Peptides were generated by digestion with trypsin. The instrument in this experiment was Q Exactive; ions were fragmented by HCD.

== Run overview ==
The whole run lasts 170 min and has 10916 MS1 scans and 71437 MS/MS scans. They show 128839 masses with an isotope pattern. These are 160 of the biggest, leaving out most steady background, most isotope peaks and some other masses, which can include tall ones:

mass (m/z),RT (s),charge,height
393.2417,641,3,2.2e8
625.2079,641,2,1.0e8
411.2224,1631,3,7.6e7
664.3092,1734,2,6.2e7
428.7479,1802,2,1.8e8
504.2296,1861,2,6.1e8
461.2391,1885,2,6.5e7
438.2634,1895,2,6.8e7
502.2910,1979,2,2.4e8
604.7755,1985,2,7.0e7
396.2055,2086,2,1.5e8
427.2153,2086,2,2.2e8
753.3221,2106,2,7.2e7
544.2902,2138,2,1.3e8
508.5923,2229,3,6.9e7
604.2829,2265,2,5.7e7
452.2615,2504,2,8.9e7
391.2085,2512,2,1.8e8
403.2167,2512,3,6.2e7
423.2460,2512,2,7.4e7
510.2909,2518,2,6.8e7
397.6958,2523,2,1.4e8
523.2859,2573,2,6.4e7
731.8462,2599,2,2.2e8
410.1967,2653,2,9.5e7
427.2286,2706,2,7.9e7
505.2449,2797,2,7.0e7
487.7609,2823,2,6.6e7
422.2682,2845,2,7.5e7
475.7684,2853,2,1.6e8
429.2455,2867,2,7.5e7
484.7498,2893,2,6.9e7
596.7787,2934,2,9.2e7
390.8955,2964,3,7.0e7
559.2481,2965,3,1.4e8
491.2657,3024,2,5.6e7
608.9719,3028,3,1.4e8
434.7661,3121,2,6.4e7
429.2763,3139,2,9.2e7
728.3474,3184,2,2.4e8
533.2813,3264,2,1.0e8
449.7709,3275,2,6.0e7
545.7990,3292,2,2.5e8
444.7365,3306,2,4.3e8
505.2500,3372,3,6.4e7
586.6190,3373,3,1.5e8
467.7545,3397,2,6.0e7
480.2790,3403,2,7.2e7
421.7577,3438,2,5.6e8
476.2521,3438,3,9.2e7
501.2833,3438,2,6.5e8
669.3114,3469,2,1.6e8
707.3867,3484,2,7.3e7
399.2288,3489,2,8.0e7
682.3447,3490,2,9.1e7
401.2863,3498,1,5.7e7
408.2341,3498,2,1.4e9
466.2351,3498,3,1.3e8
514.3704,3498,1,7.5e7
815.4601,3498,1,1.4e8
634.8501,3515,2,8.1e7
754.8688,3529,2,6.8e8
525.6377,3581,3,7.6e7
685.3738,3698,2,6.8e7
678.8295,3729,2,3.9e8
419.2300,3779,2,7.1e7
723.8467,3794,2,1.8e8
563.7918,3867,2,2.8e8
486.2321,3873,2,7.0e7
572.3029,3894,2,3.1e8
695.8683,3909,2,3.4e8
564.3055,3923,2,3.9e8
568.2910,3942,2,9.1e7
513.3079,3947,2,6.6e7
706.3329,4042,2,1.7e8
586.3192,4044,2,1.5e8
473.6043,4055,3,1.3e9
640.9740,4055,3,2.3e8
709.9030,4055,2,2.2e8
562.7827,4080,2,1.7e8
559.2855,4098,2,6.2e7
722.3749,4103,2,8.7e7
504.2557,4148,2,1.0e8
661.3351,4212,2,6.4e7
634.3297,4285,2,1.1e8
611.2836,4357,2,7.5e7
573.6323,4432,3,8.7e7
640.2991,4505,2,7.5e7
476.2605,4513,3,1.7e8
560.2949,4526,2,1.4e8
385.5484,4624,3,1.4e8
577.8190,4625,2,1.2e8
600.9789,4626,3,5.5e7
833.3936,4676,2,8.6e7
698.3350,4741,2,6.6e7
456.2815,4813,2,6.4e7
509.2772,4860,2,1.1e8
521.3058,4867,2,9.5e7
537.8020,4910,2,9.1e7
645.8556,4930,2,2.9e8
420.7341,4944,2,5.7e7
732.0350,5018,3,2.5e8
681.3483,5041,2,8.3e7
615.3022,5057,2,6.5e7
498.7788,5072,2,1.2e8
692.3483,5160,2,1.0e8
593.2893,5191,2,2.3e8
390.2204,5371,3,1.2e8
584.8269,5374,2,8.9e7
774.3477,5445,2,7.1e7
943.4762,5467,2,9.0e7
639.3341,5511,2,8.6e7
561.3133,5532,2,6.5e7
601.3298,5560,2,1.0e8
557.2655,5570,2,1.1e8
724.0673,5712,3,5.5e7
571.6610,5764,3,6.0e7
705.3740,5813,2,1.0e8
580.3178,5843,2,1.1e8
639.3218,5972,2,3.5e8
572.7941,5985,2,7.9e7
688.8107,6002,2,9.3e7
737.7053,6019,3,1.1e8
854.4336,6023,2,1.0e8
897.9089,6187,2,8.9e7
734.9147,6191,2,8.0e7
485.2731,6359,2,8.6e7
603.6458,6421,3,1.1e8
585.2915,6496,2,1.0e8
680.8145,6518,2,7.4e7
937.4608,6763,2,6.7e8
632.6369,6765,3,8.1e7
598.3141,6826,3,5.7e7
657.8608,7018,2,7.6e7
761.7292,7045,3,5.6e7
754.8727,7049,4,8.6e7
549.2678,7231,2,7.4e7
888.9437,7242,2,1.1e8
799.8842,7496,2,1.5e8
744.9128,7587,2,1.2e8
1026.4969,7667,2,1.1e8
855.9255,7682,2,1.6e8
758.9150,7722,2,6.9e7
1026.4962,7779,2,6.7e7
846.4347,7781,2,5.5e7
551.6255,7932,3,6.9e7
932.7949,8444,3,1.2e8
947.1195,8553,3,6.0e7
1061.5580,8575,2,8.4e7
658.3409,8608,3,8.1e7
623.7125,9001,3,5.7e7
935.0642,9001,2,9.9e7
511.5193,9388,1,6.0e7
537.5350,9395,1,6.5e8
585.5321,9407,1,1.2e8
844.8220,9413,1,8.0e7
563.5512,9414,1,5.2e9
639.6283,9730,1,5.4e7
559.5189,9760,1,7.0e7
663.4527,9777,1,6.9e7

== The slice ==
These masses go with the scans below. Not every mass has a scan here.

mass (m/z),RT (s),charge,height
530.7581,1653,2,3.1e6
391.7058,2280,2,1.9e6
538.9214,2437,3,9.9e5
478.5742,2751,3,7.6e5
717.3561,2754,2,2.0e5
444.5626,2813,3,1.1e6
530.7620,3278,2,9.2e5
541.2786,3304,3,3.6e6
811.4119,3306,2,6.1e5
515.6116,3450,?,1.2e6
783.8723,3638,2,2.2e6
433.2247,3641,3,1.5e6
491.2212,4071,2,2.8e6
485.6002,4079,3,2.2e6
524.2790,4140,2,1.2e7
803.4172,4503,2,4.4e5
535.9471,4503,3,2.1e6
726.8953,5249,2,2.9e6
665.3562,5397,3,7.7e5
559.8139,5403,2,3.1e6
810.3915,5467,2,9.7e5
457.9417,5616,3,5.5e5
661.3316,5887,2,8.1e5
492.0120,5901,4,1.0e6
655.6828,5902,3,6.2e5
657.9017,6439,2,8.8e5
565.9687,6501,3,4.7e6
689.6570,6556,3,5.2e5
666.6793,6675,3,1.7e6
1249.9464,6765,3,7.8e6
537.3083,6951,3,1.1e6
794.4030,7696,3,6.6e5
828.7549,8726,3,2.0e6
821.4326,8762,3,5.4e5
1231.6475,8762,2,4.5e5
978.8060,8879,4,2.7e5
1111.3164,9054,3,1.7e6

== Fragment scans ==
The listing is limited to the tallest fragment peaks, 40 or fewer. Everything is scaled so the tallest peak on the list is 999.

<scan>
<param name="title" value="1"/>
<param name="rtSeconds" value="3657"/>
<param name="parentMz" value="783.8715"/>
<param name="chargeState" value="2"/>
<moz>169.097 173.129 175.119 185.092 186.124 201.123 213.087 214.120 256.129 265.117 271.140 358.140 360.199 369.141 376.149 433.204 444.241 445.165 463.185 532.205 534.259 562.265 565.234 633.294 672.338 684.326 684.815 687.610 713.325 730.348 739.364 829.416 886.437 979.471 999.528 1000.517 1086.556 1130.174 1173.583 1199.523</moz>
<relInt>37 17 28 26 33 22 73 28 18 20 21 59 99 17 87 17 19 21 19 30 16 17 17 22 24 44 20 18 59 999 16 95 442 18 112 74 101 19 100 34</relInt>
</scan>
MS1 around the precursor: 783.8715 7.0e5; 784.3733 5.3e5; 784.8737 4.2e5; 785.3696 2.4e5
Assignments: 175.119: y_1, 360.199: y_3, 562.265: y_5, 633.294: y_6, 730.348: y_7, 829.416: y_8, 886.437: y_9, 999.528: y_10, 1086.556: y_11, 1173.583: y_12, 713.325: y_7-NH3, 213.087: b_2-H2O, 376.149: b_3-H2O, 463.185: b_4-H2O, 169.097: int. PA, 173.129: int. SL-CO, 201.123: int. SL, 265.117: int. TY
What it could be:
1) ETYSSLGVPAN(+0.98)SNAR: high, 90%

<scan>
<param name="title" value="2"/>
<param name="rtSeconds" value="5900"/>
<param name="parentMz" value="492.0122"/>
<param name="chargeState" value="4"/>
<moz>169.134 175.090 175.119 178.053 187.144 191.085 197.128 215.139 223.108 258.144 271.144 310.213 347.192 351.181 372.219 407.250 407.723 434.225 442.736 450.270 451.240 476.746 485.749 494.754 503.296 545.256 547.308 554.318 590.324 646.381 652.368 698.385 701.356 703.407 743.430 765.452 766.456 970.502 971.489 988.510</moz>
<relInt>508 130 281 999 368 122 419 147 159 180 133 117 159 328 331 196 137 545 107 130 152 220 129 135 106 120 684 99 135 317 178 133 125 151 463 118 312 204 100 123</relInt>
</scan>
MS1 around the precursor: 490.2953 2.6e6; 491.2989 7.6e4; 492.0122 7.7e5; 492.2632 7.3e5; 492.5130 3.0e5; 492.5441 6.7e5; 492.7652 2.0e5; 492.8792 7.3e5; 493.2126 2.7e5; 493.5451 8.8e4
Assignments: 347.192: y_3, 434.225: y_4, 547.308: y_5, 646.381: y_6, 743.430: y_7, 372.219: y_7 2+, 407.250: b_3, 554.318: b_4, 701.356: b_5, 351.181: b_5 2+, 407.723: b_6 2+, 451.240: b_7 2+, 988.510: b_8, 494.754: b_8 2+, 258.144: y_2-H2O, 970.502: b_8-H2O, 485.749: b_8-H2O 2+, 169.134: int. PV-CO, 197.128: int. PV, 310.213: int. PVI, 545.256: int. IHFM(+15.99)
What it could be:
1) RIHFM(+15.99)LSSYAPVISAEK: very high, 99%

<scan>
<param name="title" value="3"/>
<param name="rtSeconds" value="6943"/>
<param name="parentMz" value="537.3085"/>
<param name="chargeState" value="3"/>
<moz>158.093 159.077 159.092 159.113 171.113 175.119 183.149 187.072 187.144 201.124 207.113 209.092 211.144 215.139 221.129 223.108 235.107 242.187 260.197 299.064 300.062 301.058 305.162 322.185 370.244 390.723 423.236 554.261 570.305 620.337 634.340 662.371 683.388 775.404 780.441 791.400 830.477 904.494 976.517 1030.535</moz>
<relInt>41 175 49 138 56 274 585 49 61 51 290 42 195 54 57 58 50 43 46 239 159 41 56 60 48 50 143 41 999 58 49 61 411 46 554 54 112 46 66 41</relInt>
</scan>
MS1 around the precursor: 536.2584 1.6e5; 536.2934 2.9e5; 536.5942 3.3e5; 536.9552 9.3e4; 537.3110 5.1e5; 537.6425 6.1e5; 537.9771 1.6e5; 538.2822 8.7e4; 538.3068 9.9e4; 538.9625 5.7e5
Assignments: 175.119: y_1, 322.185: y_2, 423.236: y_3, 570.305: y_4, 683.388: y_5, 780.441: y_6, 390.723: y_6 2+, 1030.535: y_8, 242.187: b_2, 370.244: b_3, 830.477: b_7, 158.093: y_1-NH3, 305.162: y_2-NH3, 183.149: int. PI-CO, 201.124: int. IS, 211.144: int. PI
What it could be:
1) IKQPISYPIFTFR: very high, 99%

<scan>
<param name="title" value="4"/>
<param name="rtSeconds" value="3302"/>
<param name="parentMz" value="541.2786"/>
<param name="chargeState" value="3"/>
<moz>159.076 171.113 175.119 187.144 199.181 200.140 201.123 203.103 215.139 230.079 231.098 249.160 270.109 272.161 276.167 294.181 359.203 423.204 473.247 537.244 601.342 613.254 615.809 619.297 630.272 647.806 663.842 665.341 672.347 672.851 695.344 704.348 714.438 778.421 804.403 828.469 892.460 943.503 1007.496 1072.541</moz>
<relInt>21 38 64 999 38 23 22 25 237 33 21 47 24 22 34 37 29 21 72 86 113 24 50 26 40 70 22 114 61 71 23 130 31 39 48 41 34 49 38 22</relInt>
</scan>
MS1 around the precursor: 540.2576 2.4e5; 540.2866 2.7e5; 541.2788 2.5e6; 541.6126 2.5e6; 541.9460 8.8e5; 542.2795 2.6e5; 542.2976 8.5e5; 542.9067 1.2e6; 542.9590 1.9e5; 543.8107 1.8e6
Assignments: 175.119: y_1, 276.167: y_2, 423.204: y_3, 537.244: y_4, 665.341: y_5, 778.421: y_6, 892.460: y_7, 1007.496: y_8, 619.297: y_10 2+, 647.806: y_11 2+, 704.348: y_12 2+, 215.139: b_2, 359.203: y_3-CH4SO, 203.103: y_3-H2O 2+, 473.247: y_4-CH4SO, 601.342: y_5-CH4SO, 828.469: y_7-CH4SO, 943.503: y_8-CH4SO, 1072.541: y_9-CH4SO, 615.809: y_11-CH4SO 2+, 672.347: y_12-CH4SO 2+, 695.344: y_12-H2O 2+, 187.144: a_2, 159.076: int. GT, 171.113: int. LG, 230.079: int. DN, 231.098: int. TE, 272.161: int. LGT, 672.851: y_12-CH4SO 2+ 13C
What it could be:
1) TILGTEDNIKNM(+15.99)TR: very high, 99%

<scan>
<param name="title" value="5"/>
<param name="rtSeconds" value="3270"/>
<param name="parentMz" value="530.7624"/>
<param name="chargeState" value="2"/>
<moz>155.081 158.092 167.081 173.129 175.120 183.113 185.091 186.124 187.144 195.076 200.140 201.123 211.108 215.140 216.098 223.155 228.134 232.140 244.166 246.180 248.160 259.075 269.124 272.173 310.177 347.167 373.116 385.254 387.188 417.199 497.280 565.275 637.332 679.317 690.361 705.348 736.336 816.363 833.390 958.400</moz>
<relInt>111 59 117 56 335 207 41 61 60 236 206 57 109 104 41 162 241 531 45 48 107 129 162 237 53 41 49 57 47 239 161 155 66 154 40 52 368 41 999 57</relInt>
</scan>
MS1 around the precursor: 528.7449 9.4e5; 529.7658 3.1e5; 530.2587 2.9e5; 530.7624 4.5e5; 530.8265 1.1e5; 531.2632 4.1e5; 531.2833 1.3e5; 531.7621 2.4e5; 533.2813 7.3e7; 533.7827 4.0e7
Assignments: 175.120: y_1, 232.140: y_2, 347.167: y_3, 565.275: y_5, 679.317: y_6, 736.336: y_7, 833.390: y_8, 417.199: y_8 2+, 228.134: b_2, 158.092: y_1-NH3, 816.363: y_8-NH3, 211.108: b_2-NH3, 200.140: a_2, 155.081: int. PG, 269.124: int. NPG
What it could be:
1) INPGNFADGR: very high, 99%

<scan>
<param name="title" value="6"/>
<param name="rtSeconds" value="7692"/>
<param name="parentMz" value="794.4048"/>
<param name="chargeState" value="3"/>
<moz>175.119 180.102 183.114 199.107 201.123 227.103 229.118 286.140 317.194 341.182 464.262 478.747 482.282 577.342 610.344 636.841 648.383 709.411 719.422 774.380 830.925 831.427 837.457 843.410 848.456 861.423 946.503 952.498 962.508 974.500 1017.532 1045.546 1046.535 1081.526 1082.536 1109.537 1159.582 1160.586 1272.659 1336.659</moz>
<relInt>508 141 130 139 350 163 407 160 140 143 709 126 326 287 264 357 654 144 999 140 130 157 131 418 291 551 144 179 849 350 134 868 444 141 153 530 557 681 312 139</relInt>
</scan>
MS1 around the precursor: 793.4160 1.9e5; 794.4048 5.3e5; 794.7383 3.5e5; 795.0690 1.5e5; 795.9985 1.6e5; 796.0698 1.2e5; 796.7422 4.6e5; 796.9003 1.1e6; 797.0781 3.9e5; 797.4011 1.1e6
Assignments: 175.119: y_1, 317.194: y_3, 464.262: y_4, 577.342: y_5, 648.383: y_6, 719.422: y_7, 848.456: y_8, 962.508: y_9, 1109.537: y_10, 1336.659: y_12, 774.380: b_8, 861.423: b_9, 974.500: b_10, 1045.546: b_11, 1159.582: b_12, 1272.659: b_13, 636.841: b_13 2+, 831.427: y_8-NH3, 830.925: y_16-H2O 2+, 843.410: b_9-H2O, 478.747: b_10-H2O 2+, 183.114: int. SL-H2O, 199.107: int. TP, 201.123: int. SL, 1160.586: b_12 13C
What it could be:
1) RTPGFSGASLANLM(+15.99)NEAAIFAAR: very high, 99%

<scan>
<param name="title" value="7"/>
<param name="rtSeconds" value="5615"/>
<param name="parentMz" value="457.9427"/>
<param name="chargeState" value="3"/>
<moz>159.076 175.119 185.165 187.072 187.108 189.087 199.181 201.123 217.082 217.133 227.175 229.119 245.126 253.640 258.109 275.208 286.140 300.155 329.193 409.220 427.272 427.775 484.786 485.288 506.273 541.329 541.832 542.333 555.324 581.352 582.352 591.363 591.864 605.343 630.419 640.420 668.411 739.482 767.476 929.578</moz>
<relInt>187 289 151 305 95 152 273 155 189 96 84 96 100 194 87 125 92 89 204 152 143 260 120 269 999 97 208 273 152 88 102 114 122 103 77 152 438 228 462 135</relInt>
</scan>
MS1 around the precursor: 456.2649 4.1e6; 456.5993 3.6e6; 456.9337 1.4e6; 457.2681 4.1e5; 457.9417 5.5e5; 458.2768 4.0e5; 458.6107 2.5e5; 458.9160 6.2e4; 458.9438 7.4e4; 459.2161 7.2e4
Assignments: 175.119: y_1, 409.220: y_3, 506.273: y_4, 253.640: y_4 2+, 605.343: y_5, 555.324: b_5, 668.411: b_6, 767.476: b_7, 245.126: y_2-NH3, 185.165: a_2, 640.420: a_6, 739.482: a_7, 300.155: int. DAI
What it could be:
1) VLRDAIVVPFSR: very high, 99%

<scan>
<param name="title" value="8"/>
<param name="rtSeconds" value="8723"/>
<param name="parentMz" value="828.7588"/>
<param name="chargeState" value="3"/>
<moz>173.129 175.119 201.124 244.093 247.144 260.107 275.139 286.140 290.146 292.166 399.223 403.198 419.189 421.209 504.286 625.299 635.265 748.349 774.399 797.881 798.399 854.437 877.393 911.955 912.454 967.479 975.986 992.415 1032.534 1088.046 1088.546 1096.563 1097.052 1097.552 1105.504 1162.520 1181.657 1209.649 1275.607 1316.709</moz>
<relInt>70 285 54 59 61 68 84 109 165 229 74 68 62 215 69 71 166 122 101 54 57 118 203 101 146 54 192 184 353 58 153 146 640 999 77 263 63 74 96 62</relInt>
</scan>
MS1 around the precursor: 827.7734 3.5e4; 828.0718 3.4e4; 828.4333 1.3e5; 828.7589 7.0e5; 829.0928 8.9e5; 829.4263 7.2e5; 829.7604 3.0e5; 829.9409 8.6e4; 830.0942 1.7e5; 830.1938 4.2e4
Assignments: 175.119: y_1, 290.146: y_2, 419.189: y_3, 635.265: y_5, 748.349: y_6, 877.393: y_7, 992.415: y_8, 1105.504: y_9, 1162.520: y_10, 1275.607: y_11, 911.955: y_16 2+, 975.986: y_17 2+, 1032.534: y_18 2+, 1097.052: y_19 2+, 774.399: y_20 3+, 292.166: b_2, 421.209: b_3, 1096.563: b_9, 1209.649: b_10, 967.479: y_17-NH3 2+, 1088.046: y_19-H2O 2+, 1088.546: y_19-NH3 2+, 275.139: b_2-NH3, 403.198: b_3-H2O, 1181.657: a_10, 173.129: int. LS-CO, 201.124: int. LS, 286.140: int. GLD, 399.223: int. LGLD, 912.454: y_16 2+ 13C, 1097.552: y_19 2+ 13C
What it could be:
1) YKELQDIIAILGLDELSEEDR + a sodium ion in place of a proton (+21.982 Da) (site open): high, 90%

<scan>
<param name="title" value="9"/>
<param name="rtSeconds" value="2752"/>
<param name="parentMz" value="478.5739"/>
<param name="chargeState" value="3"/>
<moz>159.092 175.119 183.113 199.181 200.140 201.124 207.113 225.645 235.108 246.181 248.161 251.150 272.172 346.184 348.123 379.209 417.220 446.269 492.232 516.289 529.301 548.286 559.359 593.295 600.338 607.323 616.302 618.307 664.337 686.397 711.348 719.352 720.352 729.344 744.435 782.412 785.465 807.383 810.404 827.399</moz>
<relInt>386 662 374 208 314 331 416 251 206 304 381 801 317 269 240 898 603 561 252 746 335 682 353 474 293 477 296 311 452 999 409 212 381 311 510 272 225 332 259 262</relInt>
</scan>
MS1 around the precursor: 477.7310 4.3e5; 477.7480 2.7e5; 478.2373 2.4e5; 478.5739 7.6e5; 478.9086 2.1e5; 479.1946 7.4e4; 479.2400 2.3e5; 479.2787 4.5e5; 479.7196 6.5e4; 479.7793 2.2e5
Assignments: 246.181: y_2, 593.295: y_5, 664.337: y_6, 827.399: y_7, 251.150: b_2, 379.209: b_3, 607.323: b_5, 529.301: y_5-CH4SO, 600.338: y_6-CH4SO, 348.123: int. AM(+15.99)E
What it could be:
1) IHQVEYAM(+15.99)EAVK: very high, 99%

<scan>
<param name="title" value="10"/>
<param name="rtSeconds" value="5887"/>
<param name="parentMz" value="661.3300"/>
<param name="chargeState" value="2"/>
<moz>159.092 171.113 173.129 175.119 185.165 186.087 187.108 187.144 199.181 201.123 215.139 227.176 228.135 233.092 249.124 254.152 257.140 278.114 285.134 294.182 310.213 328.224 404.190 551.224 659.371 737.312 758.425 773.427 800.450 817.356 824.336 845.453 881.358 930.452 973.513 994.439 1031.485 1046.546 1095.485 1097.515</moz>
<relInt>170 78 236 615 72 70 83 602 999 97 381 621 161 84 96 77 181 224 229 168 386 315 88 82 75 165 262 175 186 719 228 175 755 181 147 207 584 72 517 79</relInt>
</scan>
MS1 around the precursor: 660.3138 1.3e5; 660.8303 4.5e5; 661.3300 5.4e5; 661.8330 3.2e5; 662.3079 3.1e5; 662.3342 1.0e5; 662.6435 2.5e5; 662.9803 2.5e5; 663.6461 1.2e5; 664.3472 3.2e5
Assignments: 175.119: y_1, 404.190: y_4, 551.224: y_5, 737.312: y_6, 824.336: y_7, 881.358: y_8, 994.439: y_9, 1095.485: y_10, 227.176: b_2, 328.224: b_3, 817.356: y_8-CH4SO, 1031.485: y_10-CH4SO, 310.213: b_3-H2O, 199.181: a_2, 171.113: int. LG, 187.144: int. LT-CO, 215.139: int. LT, 159.092: W immonium
What it could be:
1) LLTLGSWM(+15.99)GGDR: very high, 99%

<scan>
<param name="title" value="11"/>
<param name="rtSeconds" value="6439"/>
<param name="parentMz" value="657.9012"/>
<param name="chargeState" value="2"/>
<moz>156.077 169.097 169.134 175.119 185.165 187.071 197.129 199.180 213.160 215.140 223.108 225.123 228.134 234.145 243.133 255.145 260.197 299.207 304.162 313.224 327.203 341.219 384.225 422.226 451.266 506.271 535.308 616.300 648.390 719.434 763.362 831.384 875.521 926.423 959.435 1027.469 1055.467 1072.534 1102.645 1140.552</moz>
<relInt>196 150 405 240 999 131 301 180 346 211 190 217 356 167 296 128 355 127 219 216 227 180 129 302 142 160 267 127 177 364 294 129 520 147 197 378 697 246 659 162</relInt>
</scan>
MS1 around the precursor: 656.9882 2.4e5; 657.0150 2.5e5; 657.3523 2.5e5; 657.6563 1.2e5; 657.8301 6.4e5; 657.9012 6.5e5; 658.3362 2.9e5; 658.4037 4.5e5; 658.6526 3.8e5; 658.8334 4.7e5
Assignments: 234.145: y_2, 422.226: y_4, 535.308: y_5, 875.521: y_9, 1102.645: y_12, 213.160: b_2, 327.203: b_4, 185.165: a_2, 299.207: a_4, 228.134: int. LGG, 341.219: int. LGGL
What it could be:
1) VLGGLGIAVISTSK: high, 90%

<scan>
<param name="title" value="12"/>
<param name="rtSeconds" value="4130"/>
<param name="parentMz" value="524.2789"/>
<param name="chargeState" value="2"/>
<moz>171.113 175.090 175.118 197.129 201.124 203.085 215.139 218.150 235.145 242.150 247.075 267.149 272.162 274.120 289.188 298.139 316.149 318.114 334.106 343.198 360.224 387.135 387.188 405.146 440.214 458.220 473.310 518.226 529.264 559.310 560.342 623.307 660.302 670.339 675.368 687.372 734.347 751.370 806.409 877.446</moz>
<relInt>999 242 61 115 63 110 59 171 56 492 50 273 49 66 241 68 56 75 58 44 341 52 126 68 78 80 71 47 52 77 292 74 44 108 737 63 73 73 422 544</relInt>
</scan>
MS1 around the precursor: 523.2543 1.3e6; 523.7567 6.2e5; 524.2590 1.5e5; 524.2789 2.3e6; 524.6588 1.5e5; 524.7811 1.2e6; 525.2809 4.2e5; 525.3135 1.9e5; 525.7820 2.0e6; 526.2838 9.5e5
Assignments: 218.150: y_2, 289.188: y_3, 360.224: y_4, 473.310: y_5, 560.342: y_6, 675.368: y_7, 806.409: y_8, 877.446: y_9, 171.113: b_2, 242.150: b_3, 201.124: y_2-NH3, 272.162: y_3-NH3, 343.198: y_4-NH3, 175.090: int. AM-CO, 203.085: int. AM, 247.075: int. MD, 298.139: int. DSI-H2O, 316.149: int. DSI, 318.114: int. AMD, 334.106: int. MDS, 387.188: int. DSIA, 405.146: int. AMDS
What it could be:
1) GLAMDSIAAAK: very high, 99%

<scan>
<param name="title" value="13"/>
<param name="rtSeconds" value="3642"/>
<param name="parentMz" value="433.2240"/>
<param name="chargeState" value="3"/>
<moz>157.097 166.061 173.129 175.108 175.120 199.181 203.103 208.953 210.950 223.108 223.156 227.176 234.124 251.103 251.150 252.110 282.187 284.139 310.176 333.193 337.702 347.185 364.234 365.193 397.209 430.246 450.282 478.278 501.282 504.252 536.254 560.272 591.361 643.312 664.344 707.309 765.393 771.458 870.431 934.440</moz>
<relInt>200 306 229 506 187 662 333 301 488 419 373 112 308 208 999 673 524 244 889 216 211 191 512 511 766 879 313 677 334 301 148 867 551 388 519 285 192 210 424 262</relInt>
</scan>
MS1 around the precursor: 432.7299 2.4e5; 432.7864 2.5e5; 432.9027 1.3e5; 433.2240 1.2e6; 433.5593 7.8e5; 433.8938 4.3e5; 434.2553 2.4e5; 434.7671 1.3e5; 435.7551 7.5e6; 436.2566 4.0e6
Assignments: 310.176: y_2, 397.209: y_3, 560.272: y_4, 707.309: y_5, 934.440: y_7, 536.254: y_8 2+, 227.176: b_2, 364.234: b_3, 478.278: b_4, 591.361: b_5, 643.312: y_5-CH4SO, 870.431: y_7-CH4SO, 504.252: y_8-CH4SO 2+, 199.181: a_2, 450.282: a_4, 365.193: int. LHN
What it could be:
1) LLHNIM(+15.99)YSYK: very high, 99%

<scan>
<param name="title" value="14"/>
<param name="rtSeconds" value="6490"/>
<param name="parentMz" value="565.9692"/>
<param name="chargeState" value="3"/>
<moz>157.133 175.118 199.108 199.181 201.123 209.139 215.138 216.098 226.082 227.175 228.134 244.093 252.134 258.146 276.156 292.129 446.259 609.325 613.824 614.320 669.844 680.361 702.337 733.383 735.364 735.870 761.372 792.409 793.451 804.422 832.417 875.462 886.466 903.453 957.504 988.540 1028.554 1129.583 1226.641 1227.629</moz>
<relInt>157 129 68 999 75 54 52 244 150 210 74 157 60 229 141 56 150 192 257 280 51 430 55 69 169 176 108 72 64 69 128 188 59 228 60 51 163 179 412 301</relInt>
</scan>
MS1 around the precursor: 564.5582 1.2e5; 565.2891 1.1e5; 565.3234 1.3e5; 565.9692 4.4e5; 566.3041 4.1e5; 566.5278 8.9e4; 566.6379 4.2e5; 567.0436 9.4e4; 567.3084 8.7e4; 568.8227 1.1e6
Assignments: nothing assigned
What it could be: unidentified

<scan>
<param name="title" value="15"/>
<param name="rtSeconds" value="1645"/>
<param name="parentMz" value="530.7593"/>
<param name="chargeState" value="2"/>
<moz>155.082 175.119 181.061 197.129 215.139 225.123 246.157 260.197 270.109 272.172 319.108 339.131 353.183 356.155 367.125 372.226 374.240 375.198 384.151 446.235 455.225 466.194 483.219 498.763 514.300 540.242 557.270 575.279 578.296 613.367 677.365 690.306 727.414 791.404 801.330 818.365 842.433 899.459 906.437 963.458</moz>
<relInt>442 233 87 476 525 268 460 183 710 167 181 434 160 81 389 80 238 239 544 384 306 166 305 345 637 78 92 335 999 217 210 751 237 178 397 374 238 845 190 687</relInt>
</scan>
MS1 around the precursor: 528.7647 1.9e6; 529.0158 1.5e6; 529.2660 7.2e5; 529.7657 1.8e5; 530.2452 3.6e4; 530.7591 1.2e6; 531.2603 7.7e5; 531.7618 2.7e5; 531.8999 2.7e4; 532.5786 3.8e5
Assignments: 260.197: y_2, 374.240: y_3, 578.296: y_5, 677.365: y_6, 791.404: y_7, 906.437: y_8, 963.458: y_9, 155.082: b_2, 270.109: b_3, 384.151: b_4, 483.219: b_5, 540.242: b_6, 514.300: y_5-CH4SO, 613.367: y_6-CH4SO, 727.414: y_7-CH4SO, 842.433: y_8-CH4SO, 899.459: y_9-CH4SO, 367.125: b_4-NH3, 466.194: b_5-NH3, 356.155: a_4, 455.225: a_5, 498.763: parent-CH4SO 2+, 319.108: int. GM(+15.99)N
What it could be:
1) PGDNVGM(+15.99)NIK: very high, 99%

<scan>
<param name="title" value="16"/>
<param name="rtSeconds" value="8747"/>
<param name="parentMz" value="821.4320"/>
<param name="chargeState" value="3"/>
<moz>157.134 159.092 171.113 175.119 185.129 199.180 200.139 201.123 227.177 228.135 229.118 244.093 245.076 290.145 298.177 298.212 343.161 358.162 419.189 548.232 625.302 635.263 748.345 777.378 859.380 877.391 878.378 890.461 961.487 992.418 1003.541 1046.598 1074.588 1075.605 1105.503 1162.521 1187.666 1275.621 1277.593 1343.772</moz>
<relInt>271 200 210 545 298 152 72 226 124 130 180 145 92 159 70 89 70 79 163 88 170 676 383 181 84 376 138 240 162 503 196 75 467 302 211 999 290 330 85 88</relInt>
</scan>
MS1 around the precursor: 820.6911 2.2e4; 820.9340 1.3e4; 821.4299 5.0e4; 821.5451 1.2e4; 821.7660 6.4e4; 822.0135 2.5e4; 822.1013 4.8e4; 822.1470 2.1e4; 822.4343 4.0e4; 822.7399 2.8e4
Compared with scan 8, the neutral mass is about 21.98 Da lighter. Shared peaks include that scan's y_3, y_5, y_6, y_7, y_8, y_9, y_10 and y_11. Shifted by that mass: that scan's b_9 to 1074.588, b_10 to 1187.666.
Assignments: 175.119: y_1, 290.145: y_2, 419.189: y_3, 548.232: y_4, 635.263: y_5, 748.345: y_6, 877.391: y_7, 992.418: y_8, 1105.503: y_9, 1162.521: y_10, 1275.621: y_11, 777.378: b_6, 890.461: b_7, 1003.541: b_8, 1074.588: b_9, 1187.666: b_10, 859.380: y_7-H2O, 157.134: int. IA-CO, 171.113: int. LG, 185.129: int. IA, 199.180: int. II-CO, 201.123: int. LS, 227.177: int. II, 229.118: int. DI, 244.093: int. QD, 245.076: int. DE, 298.212: int. IIA, 358.162: int. LDE
What it could be:
1) YKELQDIIAILGLDELSEEDR: high, 90%

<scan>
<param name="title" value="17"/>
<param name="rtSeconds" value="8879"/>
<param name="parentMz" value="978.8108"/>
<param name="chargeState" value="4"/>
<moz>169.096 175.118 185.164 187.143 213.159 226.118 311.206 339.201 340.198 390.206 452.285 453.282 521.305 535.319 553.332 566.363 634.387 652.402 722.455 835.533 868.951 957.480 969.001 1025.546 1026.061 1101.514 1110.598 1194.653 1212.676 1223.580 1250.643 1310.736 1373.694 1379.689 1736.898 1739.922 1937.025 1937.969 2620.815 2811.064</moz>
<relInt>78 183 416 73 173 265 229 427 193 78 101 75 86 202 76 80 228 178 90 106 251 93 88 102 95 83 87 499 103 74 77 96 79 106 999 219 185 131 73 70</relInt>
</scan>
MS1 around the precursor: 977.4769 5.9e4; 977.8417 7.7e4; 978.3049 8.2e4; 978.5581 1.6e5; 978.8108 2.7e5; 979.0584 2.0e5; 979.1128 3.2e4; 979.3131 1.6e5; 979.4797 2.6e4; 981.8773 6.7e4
Assignments: 175.118: y_1, 1250.643: y_10, 1379.689: y_11, 1736.898: y_14, 868.951: y_14 2+, 1937.025: y_16, 969.001: y_16 2+, 1025.546: y_17 2+, 1110.598: y_19 2+, 1194.653: y_21 2+, 213.159: b_2, 835.533: b_8, 535.319: b_5-NH3, 185.164: a_2, 169.096: int. PA, 226.118: int. PAG, 339.201: int. AAVP, 340.198: int. PNK, 452.285: int. PAGLI, 553.332: int. PAGLIT, 566.363: int. PNKLL
What it could be:
1) VIPNKLLGVLSM(+15.99)AAVPAGLITVPFIESINKFQNPFR with an M+2 precursor: high, 90%

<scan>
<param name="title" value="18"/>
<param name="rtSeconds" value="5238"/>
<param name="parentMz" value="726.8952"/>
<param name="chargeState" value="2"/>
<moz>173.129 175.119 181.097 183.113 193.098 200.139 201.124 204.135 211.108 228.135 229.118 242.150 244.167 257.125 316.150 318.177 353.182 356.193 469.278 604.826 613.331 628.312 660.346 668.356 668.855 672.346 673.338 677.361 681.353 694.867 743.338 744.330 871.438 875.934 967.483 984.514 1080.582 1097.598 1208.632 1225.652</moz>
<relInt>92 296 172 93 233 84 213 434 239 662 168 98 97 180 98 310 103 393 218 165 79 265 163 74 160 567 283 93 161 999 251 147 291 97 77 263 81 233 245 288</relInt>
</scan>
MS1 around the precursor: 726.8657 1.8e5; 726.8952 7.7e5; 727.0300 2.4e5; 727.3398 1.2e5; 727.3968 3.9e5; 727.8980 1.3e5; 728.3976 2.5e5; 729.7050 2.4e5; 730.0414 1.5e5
Assignments: 204.135: y_2, 318.177: y_3, 628.312: y_5, 743.338: y_6, 871.438: y_7, 984.514: y_8, 1097.598: y_9, 1225.652: y_10, 613.331: y_10 2+, 677.361: y_11 2+, 228.135: b_2, 356.193: b_3, 469.278: b_4, 967.483: y_8-NH3, 1080.582: y_9-NH3, 1208.632: y_10-NH3, 604.826: y_10-NH3 2+, 668.356: y_11-H2O 2+, 668.855: y_11-NH3 2+, 211.108: b_2-NH3, 200.139: a_2, 242.150: int. QL, 257.125: int. QQ
What it could be:
1) VQQLLKDYFNGK: very high, 99%

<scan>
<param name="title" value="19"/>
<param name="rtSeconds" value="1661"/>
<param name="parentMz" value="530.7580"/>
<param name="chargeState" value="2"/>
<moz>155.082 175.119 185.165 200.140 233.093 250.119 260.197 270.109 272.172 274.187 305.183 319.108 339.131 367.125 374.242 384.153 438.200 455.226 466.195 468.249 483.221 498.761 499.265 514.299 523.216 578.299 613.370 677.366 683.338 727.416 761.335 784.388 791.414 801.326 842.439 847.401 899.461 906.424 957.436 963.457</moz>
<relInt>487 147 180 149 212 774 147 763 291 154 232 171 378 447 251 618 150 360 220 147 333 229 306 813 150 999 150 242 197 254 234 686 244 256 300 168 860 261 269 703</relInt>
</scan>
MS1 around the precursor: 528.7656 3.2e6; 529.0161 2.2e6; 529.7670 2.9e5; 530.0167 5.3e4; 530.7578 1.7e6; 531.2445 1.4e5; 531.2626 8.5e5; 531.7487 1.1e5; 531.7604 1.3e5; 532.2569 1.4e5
The same precursor as scan 15 and at about the same time. The peaks in common include scan 15's b_4, b_5, y_2, y_3, y_5, y_6, y_7 and y_9.
Assignments: 260.197: y_2, 374.242: y_3, 578.299: y_5, 677.366: y_6, 791.414: y_7, 963.457: y_9, 155.082: b_2, 270.109: b_3, 384.153: b_4, 483.221: b_5, 801.326: b_8, 514.299: y_5-CH4SO, 613.370: y_6-CH4SO, 727.416: y_7-CH4SO, 842.439: y_8-CH4SO, 899.461: y_9-CH4SO, 367.125: b_4-NH3, 466.195: b_5-NH3, 523.216: b_6-NH3, 455.226: a_5, 498.761: parent-CH4SO 2+, 319.108: int. GM(+15.99)N
What it could be:
1) PGDNVGM(+15.99)NIK: very high, 99%

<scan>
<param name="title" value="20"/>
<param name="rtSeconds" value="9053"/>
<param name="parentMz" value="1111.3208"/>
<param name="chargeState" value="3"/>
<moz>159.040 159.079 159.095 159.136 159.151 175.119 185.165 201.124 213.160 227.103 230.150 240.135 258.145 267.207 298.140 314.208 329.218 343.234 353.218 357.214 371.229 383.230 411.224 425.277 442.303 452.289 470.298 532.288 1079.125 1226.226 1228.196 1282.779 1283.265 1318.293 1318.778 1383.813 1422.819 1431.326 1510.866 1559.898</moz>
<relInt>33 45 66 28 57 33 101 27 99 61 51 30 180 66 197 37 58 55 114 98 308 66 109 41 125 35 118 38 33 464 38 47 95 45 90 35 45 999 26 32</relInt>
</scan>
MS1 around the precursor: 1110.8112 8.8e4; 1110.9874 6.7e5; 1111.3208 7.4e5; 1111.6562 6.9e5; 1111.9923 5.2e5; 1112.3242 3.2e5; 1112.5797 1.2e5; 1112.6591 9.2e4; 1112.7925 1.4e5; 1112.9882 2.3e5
Assignments: 175.119: y_1, 1226.226: y_24 2+, 1431.326: y_28 2+, 1559.898: y_31 2+, 213.160: b_2, 314.208: b_3, 371.229: b_4, 470.298: b_5, 1422.819: y_28-NH3 2+, 353.218: b_4-H2O, 452.289: b_5-H2O, 185.165: a_2, 343.234: a_4, 442.303: a_5, 201.124: int. VT, 227.103: int. PE, 240.135: int. VTG-H2O, 258.145: int. VTG, 298.140: int. PEA, 357.214: int. VTGV, 411.224: int. PEAI
What it could be:
1) IVTGVPEAIPVVGSLLVELLRGSVSVGQATLTR with an M+1 precursor: high, 90%

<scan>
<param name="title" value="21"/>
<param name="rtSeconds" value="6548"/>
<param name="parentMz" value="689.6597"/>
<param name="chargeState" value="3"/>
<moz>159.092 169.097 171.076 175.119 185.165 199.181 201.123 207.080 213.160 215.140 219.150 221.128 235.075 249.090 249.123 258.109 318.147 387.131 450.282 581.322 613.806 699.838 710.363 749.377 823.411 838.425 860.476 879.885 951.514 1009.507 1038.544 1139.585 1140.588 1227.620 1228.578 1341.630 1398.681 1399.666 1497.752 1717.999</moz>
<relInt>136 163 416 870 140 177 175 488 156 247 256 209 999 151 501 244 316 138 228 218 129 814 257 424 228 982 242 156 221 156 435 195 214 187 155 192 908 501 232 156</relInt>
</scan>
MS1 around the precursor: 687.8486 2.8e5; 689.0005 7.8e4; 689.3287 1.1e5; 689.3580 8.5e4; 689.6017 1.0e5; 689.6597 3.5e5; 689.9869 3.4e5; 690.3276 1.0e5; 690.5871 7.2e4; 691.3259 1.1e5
Assignments: 175.119: y_1, 450.282: y_3, 581.322: y_4, 710.363: y_5, 838.425: y_6, 951.514: y_7, 1038.544: y_8, 1139.585: y_9, 613.806: y_10 2+, 1341.630: y_11, 1398.681: y_12, 699.838: y_12 2+, 1497.752: y_13, 749.377: y_13 2+, 235.075: b_2, 171.076: b_2-CH4SO, 258.109: b_3-CH4SO, 207.080: a_2, 201.123: int. SI, 221.128: int. TF-CO, 249.123: int. TF, 1140.588: y_9 13C
What it could be:
1) M(+15.99)SSTFVGN(+0.98)STSIQEMFKR: high, 95%

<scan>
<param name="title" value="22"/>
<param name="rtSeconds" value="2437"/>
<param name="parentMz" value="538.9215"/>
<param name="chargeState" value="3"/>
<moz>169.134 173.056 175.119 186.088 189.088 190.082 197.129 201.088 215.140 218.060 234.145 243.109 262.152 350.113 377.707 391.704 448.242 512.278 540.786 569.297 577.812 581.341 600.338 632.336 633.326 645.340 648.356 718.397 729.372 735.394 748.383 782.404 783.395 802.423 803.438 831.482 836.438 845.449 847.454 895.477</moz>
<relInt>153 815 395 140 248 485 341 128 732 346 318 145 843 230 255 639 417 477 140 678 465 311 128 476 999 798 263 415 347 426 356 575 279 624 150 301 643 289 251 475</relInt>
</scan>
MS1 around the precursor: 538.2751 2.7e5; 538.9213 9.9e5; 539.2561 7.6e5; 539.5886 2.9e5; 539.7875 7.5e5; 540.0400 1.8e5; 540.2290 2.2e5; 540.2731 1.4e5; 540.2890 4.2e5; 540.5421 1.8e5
Assignments: 190.082: y_2, 350.113: y_3, 645.340: b_5, 782.404: b_6, 391.704: b_6 2+, 895.477: b_7, 448.242: b_7 2+, 512.278: b_8 2+, 540.786: b_9 2+, 569.297: b_10 2+, 633.326: b_11 2+, 173.056: y_2-NH3, 581.341: b_5-CH4SO, 718.397: b_6-CH4SO, 831.482: b_7-CH4SO, 186.088: int. QG, 218.060: int. C(+57.02)G, 243.109: int. QGG
What it could be:
1) M(+15.99)REIVHIQGGQC(+57.02)GN: very high, 99%

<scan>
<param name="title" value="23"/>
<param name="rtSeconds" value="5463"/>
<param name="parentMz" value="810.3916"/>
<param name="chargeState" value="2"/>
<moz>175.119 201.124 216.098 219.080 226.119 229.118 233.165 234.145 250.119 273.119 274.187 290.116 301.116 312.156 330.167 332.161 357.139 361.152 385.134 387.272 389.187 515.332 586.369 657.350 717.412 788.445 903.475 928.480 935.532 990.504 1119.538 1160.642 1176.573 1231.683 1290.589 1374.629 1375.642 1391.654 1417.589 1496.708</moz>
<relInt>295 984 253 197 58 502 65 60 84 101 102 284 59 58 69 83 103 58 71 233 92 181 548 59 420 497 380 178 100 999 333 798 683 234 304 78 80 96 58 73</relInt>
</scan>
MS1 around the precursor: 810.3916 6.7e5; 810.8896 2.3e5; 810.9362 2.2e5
Assignments: nothing assigned
What it could be: unknown

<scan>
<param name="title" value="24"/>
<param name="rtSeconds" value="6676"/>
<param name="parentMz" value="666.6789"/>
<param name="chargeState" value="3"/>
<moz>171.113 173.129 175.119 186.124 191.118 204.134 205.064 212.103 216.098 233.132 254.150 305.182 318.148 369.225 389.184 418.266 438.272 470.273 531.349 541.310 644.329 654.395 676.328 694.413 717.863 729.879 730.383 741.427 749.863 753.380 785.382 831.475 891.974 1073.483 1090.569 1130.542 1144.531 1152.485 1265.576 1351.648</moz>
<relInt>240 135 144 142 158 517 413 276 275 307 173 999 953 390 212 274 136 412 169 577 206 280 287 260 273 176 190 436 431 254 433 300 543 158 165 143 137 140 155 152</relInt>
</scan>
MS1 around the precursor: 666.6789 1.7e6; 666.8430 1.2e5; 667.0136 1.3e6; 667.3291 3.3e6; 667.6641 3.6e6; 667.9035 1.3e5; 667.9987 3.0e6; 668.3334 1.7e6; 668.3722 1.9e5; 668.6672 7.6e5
Assignments: 204.134: y_2, 305.182: y_3, 418.266: y_4, 531.349: y_5, 694.413: y_6, 831.475: y_7, 1090.569: y_9, 1351.648: y_12, 676.328: y_12 2+, 749.863: y_13 2+, 785.382: y_14 2+, 186.124: y_2-H2O, 644.329: y_12-CH4SO 2+, 717.863: y_13-CH4SO 2+, 753.380: y_14-CH4SO 2+
What it could be:
1) LAMIAFGGM(+15.99)MQHYLLTGK: high, 85%

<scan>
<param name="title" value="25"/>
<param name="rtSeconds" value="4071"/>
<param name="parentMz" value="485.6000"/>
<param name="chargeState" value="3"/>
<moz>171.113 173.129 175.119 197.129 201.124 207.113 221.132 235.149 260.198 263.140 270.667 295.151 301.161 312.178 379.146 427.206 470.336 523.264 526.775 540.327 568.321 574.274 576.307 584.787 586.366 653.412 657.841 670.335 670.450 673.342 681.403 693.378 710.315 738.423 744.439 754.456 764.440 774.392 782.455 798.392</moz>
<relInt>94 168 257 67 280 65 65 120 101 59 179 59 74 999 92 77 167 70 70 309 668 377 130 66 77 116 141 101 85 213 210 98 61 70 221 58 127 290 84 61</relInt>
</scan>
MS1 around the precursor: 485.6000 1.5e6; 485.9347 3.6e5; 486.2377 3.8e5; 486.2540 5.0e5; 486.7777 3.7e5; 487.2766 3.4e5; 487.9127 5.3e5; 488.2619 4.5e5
Assignments: 175.119: y_1, 312.178: y_2, 427.206: y_3, 574.274: y_4, 673.342: y_5, 774.392: y_6, 301.161: b_3, 568.321: b_6, 681.403: b_7, 782.455: b_8, 295.151: y_2-NH3, 764.440: b_8-H2O, 540.327: a_6, 653.412: a_7, 754.456: a_8, 173.129: int. TV-CO, 197.129: int. PV, 201.124: int. TV
What it could be:
1) SGRAPVITVFDHR: very high, 99%

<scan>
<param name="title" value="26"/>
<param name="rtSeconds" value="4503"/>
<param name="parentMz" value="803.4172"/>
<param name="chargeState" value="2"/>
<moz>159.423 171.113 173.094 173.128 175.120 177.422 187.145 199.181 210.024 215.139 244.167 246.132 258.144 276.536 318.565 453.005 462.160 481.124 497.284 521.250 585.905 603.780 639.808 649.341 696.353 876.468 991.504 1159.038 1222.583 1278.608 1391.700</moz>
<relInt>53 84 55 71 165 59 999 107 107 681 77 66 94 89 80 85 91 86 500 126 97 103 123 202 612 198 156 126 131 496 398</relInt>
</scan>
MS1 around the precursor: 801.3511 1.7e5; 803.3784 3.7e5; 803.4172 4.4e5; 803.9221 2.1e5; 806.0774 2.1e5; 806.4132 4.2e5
Compared with scan 4, this peptide measures about 15.99 Da lighter. Shared peaks include scan 4's b_2 and y_1. Moved by the same mass, divided by the ion's charge: scan 4's y_4 to 521.250, y_5 to 649.341, y_7 to 876.468, y_8 to 991.504, y_11 2+ to 639.808.
Assignments: 175.120: y_1, 521.250: y_4, 649.341: y_5, 876.468: y_7, 991.504: y_8, 1278.608: y_11, 639.808: y_11 2+, 1391.700: y_12, 696.353: y_12 2+, 215.139: b_2, 187.145: a_2, 171.113: int. LG
What it could be:
1) TILGTEDNIKNMTR: very high, 99%

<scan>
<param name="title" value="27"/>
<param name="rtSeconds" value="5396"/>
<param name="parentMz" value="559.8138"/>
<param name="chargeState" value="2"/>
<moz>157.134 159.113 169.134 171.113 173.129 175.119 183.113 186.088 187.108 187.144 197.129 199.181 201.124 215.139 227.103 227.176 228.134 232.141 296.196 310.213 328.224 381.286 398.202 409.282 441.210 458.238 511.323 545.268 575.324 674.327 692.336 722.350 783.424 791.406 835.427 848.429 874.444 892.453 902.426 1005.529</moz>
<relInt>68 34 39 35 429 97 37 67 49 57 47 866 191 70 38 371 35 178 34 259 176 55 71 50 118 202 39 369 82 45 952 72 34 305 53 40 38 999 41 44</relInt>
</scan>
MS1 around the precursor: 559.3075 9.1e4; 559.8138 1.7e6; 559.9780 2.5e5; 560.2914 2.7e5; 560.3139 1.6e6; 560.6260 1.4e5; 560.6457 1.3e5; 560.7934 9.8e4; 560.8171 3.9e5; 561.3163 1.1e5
Assignments: 175.119: y_1, 232.141: y_2, 458.238: y_4, 545.268: y_5, 692.336: y_6, 791.406: y_7, 892.453: y_8, 1005.529: y_9, 227.176: b_2, 328.224: b_3, 441.210: y_4-NH3, 674.327: y_6-H2O, 874.444: y_8-H2O, 310.213: b_3-H2O, 409.282: b_4-H2O, 199.181: a_2, 173.129: int. TV-CO, 183.113: int. TV-H2O, 187.144: int. IT-CO, 197.129: int. IT-H2O, 201.124: int. TV, 215.139: int. IT, 227.103: int. PE
What it could be:
1) LITVFSPEGR: very high, 99%

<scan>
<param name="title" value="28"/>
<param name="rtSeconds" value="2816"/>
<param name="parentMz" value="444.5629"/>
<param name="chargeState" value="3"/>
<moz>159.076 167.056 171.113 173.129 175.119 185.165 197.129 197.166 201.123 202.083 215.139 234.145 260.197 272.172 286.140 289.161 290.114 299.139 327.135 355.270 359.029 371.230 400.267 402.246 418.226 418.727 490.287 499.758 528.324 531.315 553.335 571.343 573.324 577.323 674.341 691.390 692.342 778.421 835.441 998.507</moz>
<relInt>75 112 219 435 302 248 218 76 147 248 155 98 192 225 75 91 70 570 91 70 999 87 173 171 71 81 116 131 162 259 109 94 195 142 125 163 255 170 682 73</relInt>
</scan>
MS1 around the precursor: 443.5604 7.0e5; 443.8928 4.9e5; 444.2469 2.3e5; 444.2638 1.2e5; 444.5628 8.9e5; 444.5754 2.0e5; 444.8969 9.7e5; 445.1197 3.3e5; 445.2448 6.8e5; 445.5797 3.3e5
Assignments: 175.119: y_1, 272.172: y_2, 400.267: y_3, 528.324: y_4, 691.390: y_5, 778.421: y_6, 835.441: y_7, 418.226: y_7 2+, 998.507: y_8, 499.758: y_8 2+, 171.113: b_2
What it could be:
1) GLYYGSYQKPR: very high, 99%

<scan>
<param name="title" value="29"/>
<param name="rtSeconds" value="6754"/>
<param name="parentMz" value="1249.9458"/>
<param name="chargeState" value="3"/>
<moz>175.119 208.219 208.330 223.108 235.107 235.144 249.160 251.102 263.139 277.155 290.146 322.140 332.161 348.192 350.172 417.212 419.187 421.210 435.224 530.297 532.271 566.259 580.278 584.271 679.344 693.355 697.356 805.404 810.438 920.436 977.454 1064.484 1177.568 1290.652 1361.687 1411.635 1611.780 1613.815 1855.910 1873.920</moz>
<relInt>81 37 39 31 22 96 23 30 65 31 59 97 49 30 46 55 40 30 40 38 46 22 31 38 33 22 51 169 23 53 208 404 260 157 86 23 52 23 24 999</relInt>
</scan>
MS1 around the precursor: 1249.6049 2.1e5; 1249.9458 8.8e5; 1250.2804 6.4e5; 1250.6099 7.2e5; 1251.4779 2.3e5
Assignments: 175.119: y_1, 1873.920: b_17, 421.210: y_7-NH3 2+, 1855.910: b_17-H2O
What it could be:
1) LNPIGRETNTLISDM(+15.99)TTVIC(+57.02)LDDYHLNDRQGR with an M+1 precursor: low, 40%
2) LNPIGRETNTLISDM(+15.99)TTVIC(+57.02)LDDYHLN(+0.98)DRQGR: very low, 10%
The extra dalton could be deamidation or an isotope peak.

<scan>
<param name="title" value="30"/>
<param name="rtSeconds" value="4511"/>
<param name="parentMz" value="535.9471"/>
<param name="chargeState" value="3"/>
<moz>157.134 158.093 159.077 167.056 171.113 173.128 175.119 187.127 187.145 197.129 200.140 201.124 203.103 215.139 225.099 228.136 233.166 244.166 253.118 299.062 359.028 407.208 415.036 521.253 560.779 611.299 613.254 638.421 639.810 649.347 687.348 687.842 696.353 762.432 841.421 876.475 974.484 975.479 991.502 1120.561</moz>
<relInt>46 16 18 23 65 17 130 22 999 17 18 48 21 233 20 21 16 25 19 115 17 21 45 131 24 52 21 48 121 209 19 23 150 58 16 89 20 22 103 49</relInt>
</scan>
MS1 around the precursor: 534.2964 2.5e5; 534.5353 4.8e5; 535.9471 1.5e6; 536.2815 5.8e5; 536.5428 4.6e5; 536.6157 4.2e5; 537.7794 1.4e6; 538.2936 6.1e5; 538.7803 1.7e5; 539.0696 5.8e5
Same neutral mass as scan 26, at another charge and at about the same time. Recurring here: scan 26's b_2, y_1, y_4, y_5, y_7, y_8, y_11 2+ and y_12 2+.
Assignments: 175.119: y_1, 407.208: y_3, 521.253: y_4, 649.347: y_5, 762.432: y_6, 876.475: y_7, 991.502: y_8, 560.779: y_9 2+, 611.299: y_10 2+, 639.810: y_11 2+, 696.353: y_12 2+, 215.139: b_2, 158.093: y_1-NH3, 974.484: y_8-NH3, 687.348: y_12-H2O 2+, 687.842: y_12-NH3 2+, 197.129: b_2-H2O, 187.145: a_2, 159.077: int. GT, 171.113: int. LG, 200.140: int. NI-CO, 228.136: int. NI, 975.479: y_8-NH3 13C
What it could be:
1) TILGTEDNIKNMTR: very high, 99%

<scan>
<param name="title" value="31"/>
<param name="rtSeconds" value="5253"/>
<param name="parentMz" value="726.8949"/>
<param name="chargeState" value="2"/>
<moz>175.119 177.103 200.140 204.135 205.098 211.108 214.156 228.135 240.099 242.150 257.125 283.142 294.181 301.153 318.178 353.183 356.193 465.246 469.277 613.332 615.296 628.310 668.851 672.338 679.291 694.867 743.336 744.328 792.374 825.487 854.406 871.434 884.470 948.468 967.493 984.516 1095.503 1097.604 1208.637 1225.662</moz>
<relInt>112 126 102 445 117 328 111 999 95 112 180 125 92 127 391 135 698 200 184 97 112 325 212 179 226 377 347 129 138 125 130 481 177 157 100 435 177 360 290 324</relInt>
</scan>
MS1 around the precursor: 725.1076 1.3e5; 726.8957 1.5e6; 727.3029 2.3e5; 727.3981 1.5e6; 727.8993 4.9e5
The same precursor as scan 18 and at about the same time. Shared peaks include scan 18's y_3, y_5, y_6, y_7, y_8, y_9, y_10 and y_10 2+.
Assignments: 204.135: y_2, 318.178: y_3, 465.246: y_4, 628.310: y_5, 743.336: y_6, 871.434: y_7, 984.516: y_8, 1097.604: y_9, 1225.662: y_10, 613.332: y_10 2+, 228.135: b_2, 356.193: b_3, 469.277: b_4, 825.487: b_7, 301.153: y_3-NH3, 854.406: y_7-NH3, 967.493: y_8-NH3, 1208.637: y_10-NH3, 668.851: y_11-NH3 2+, 211.108: b_2-NH3, 200.140: a_2, 214.156: int. QL-CO, 242.150: int. QL, 257.125: int. QQ
What it could be:
1) VQQLLKDYFNGK: very high, 99%

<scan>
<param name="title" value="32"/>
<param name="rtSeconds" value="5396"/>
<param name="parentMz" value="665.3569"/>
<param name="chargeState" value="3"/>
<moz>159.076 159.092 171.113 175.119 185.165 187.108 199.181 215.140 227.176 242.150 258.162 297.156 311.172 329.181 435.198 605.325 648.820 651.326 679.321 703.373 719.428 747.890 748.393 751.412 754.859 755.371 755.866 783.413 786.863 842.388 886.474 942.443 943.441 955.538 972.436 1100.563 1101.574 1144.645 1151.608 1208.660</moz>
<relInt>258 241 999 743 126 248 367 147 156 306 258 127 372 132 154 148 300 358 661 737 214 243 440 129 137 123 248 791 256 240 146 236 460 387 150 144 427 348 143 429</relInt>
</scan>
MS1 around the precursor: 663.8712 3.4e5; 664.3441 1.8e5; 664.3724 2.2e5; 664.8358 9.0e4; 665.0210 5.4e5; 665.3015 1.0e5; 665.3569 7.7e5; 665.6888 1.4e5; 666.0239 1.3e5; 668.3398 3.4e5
Assignments: 175.119: y_1, 783.413: y_6, 1208.660: y_11, 747.890: y_14 2+, 171.113: b_2, 242.150: b_3, 329.181: b_4, 1144.645: y_11-CH4SO, 311.172: b_4-H2O, 748.393: y_14 2+ 13C
What it could be:
1) LGASVASAQGPTGLGKYLM(+15.99)R with an M+1 precursor: high, 90%

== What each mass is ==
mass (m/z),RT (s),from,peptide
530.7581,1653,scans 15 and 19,PGDNVGM(+15.99)NIK
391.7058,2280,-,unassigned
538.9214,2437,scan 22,M(+15.99)REIVHIQGGQC(+57.02)GN
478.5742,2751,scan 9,IHQVEYAM(+15.99)EAVK
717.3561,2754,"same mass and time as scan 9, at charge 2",IHQVEYAM(+15.99)EAVK
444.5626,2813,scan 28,GLYYGSYQKPR
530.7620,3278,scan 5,INPGNFADGR
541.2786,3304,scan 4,TILGTEDNIKNM(+15.99)TR
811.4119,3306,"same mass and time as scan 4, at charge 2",TILGTEDNIKNM(+15.99)TR
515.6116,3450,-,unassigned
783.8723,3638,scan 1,ETYSSLGVPAN(+0.98)SNAR
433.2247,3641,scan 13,LLHNIM(+15.99)YSYK
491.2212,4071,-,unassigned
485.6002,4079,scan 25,SGRAPVITVFDHR
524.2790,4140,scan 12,GLAMDSIAAAK
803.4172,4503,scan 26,TILGTEDNIKNMTR
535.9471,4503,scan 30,TILGTEDNIKNMTR
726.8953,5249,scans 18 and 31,VQQLLKDYFNGK
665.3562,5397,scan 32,LGASVASAQGPTGLGKYLM(+15.99)R with an M+1 precursor
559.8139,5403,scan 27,LITVFSPEGR
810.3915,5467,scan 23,unassigned
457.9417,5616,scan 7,VLRDAIVVPFSR
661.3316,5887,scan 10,LLTLGSWM(+15.99)GGDR
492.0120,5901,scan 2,RIHFM(+15.99)LSSYAPVISAEK
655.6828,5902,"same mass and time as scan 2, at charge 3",RIHFM(+15.99)LSSYAPVISAEK
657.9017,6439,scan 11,VLGGLGIAVISTSK
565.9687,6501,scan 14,unassigned
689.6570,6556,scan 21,M(+15.99)SSTFVGN(+0.98)STSIQEMFKR
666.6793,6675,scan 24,LAMIAFGGM(+15.99)MQHYLLTGK
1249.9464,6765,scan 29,LNPIGRETNTLISDM(+15.99)TTVIC(+57.02)LDDYHLNDRQGR with an M+1 precursor (only a guess)
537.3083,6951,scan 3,IKQPISYPIFTFR
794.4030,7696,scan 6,RTPGFSGASLANLM(+15.99)NEAAIFAAR
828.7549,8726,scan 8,"YKELQDIIAILGLDELSEEDR, carrying a sodium ion in place of a proton (+21.982 Da) at an undetermined site"
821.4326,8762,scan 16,YKELQDIIAILGLDELSEEDR
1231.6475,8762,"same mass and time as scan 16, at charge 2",YKELQDIIAILGLDELSEEDR
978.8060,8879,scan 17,VIPNKLLGVLSM(+15.99)AAVPAGLITVPFIESINKFQNPFR with an M+2 precursor
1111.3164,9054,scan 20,IVTGVPEAIPVVGSLLVELLRGSVSVGQATLTR with an M+1 precursor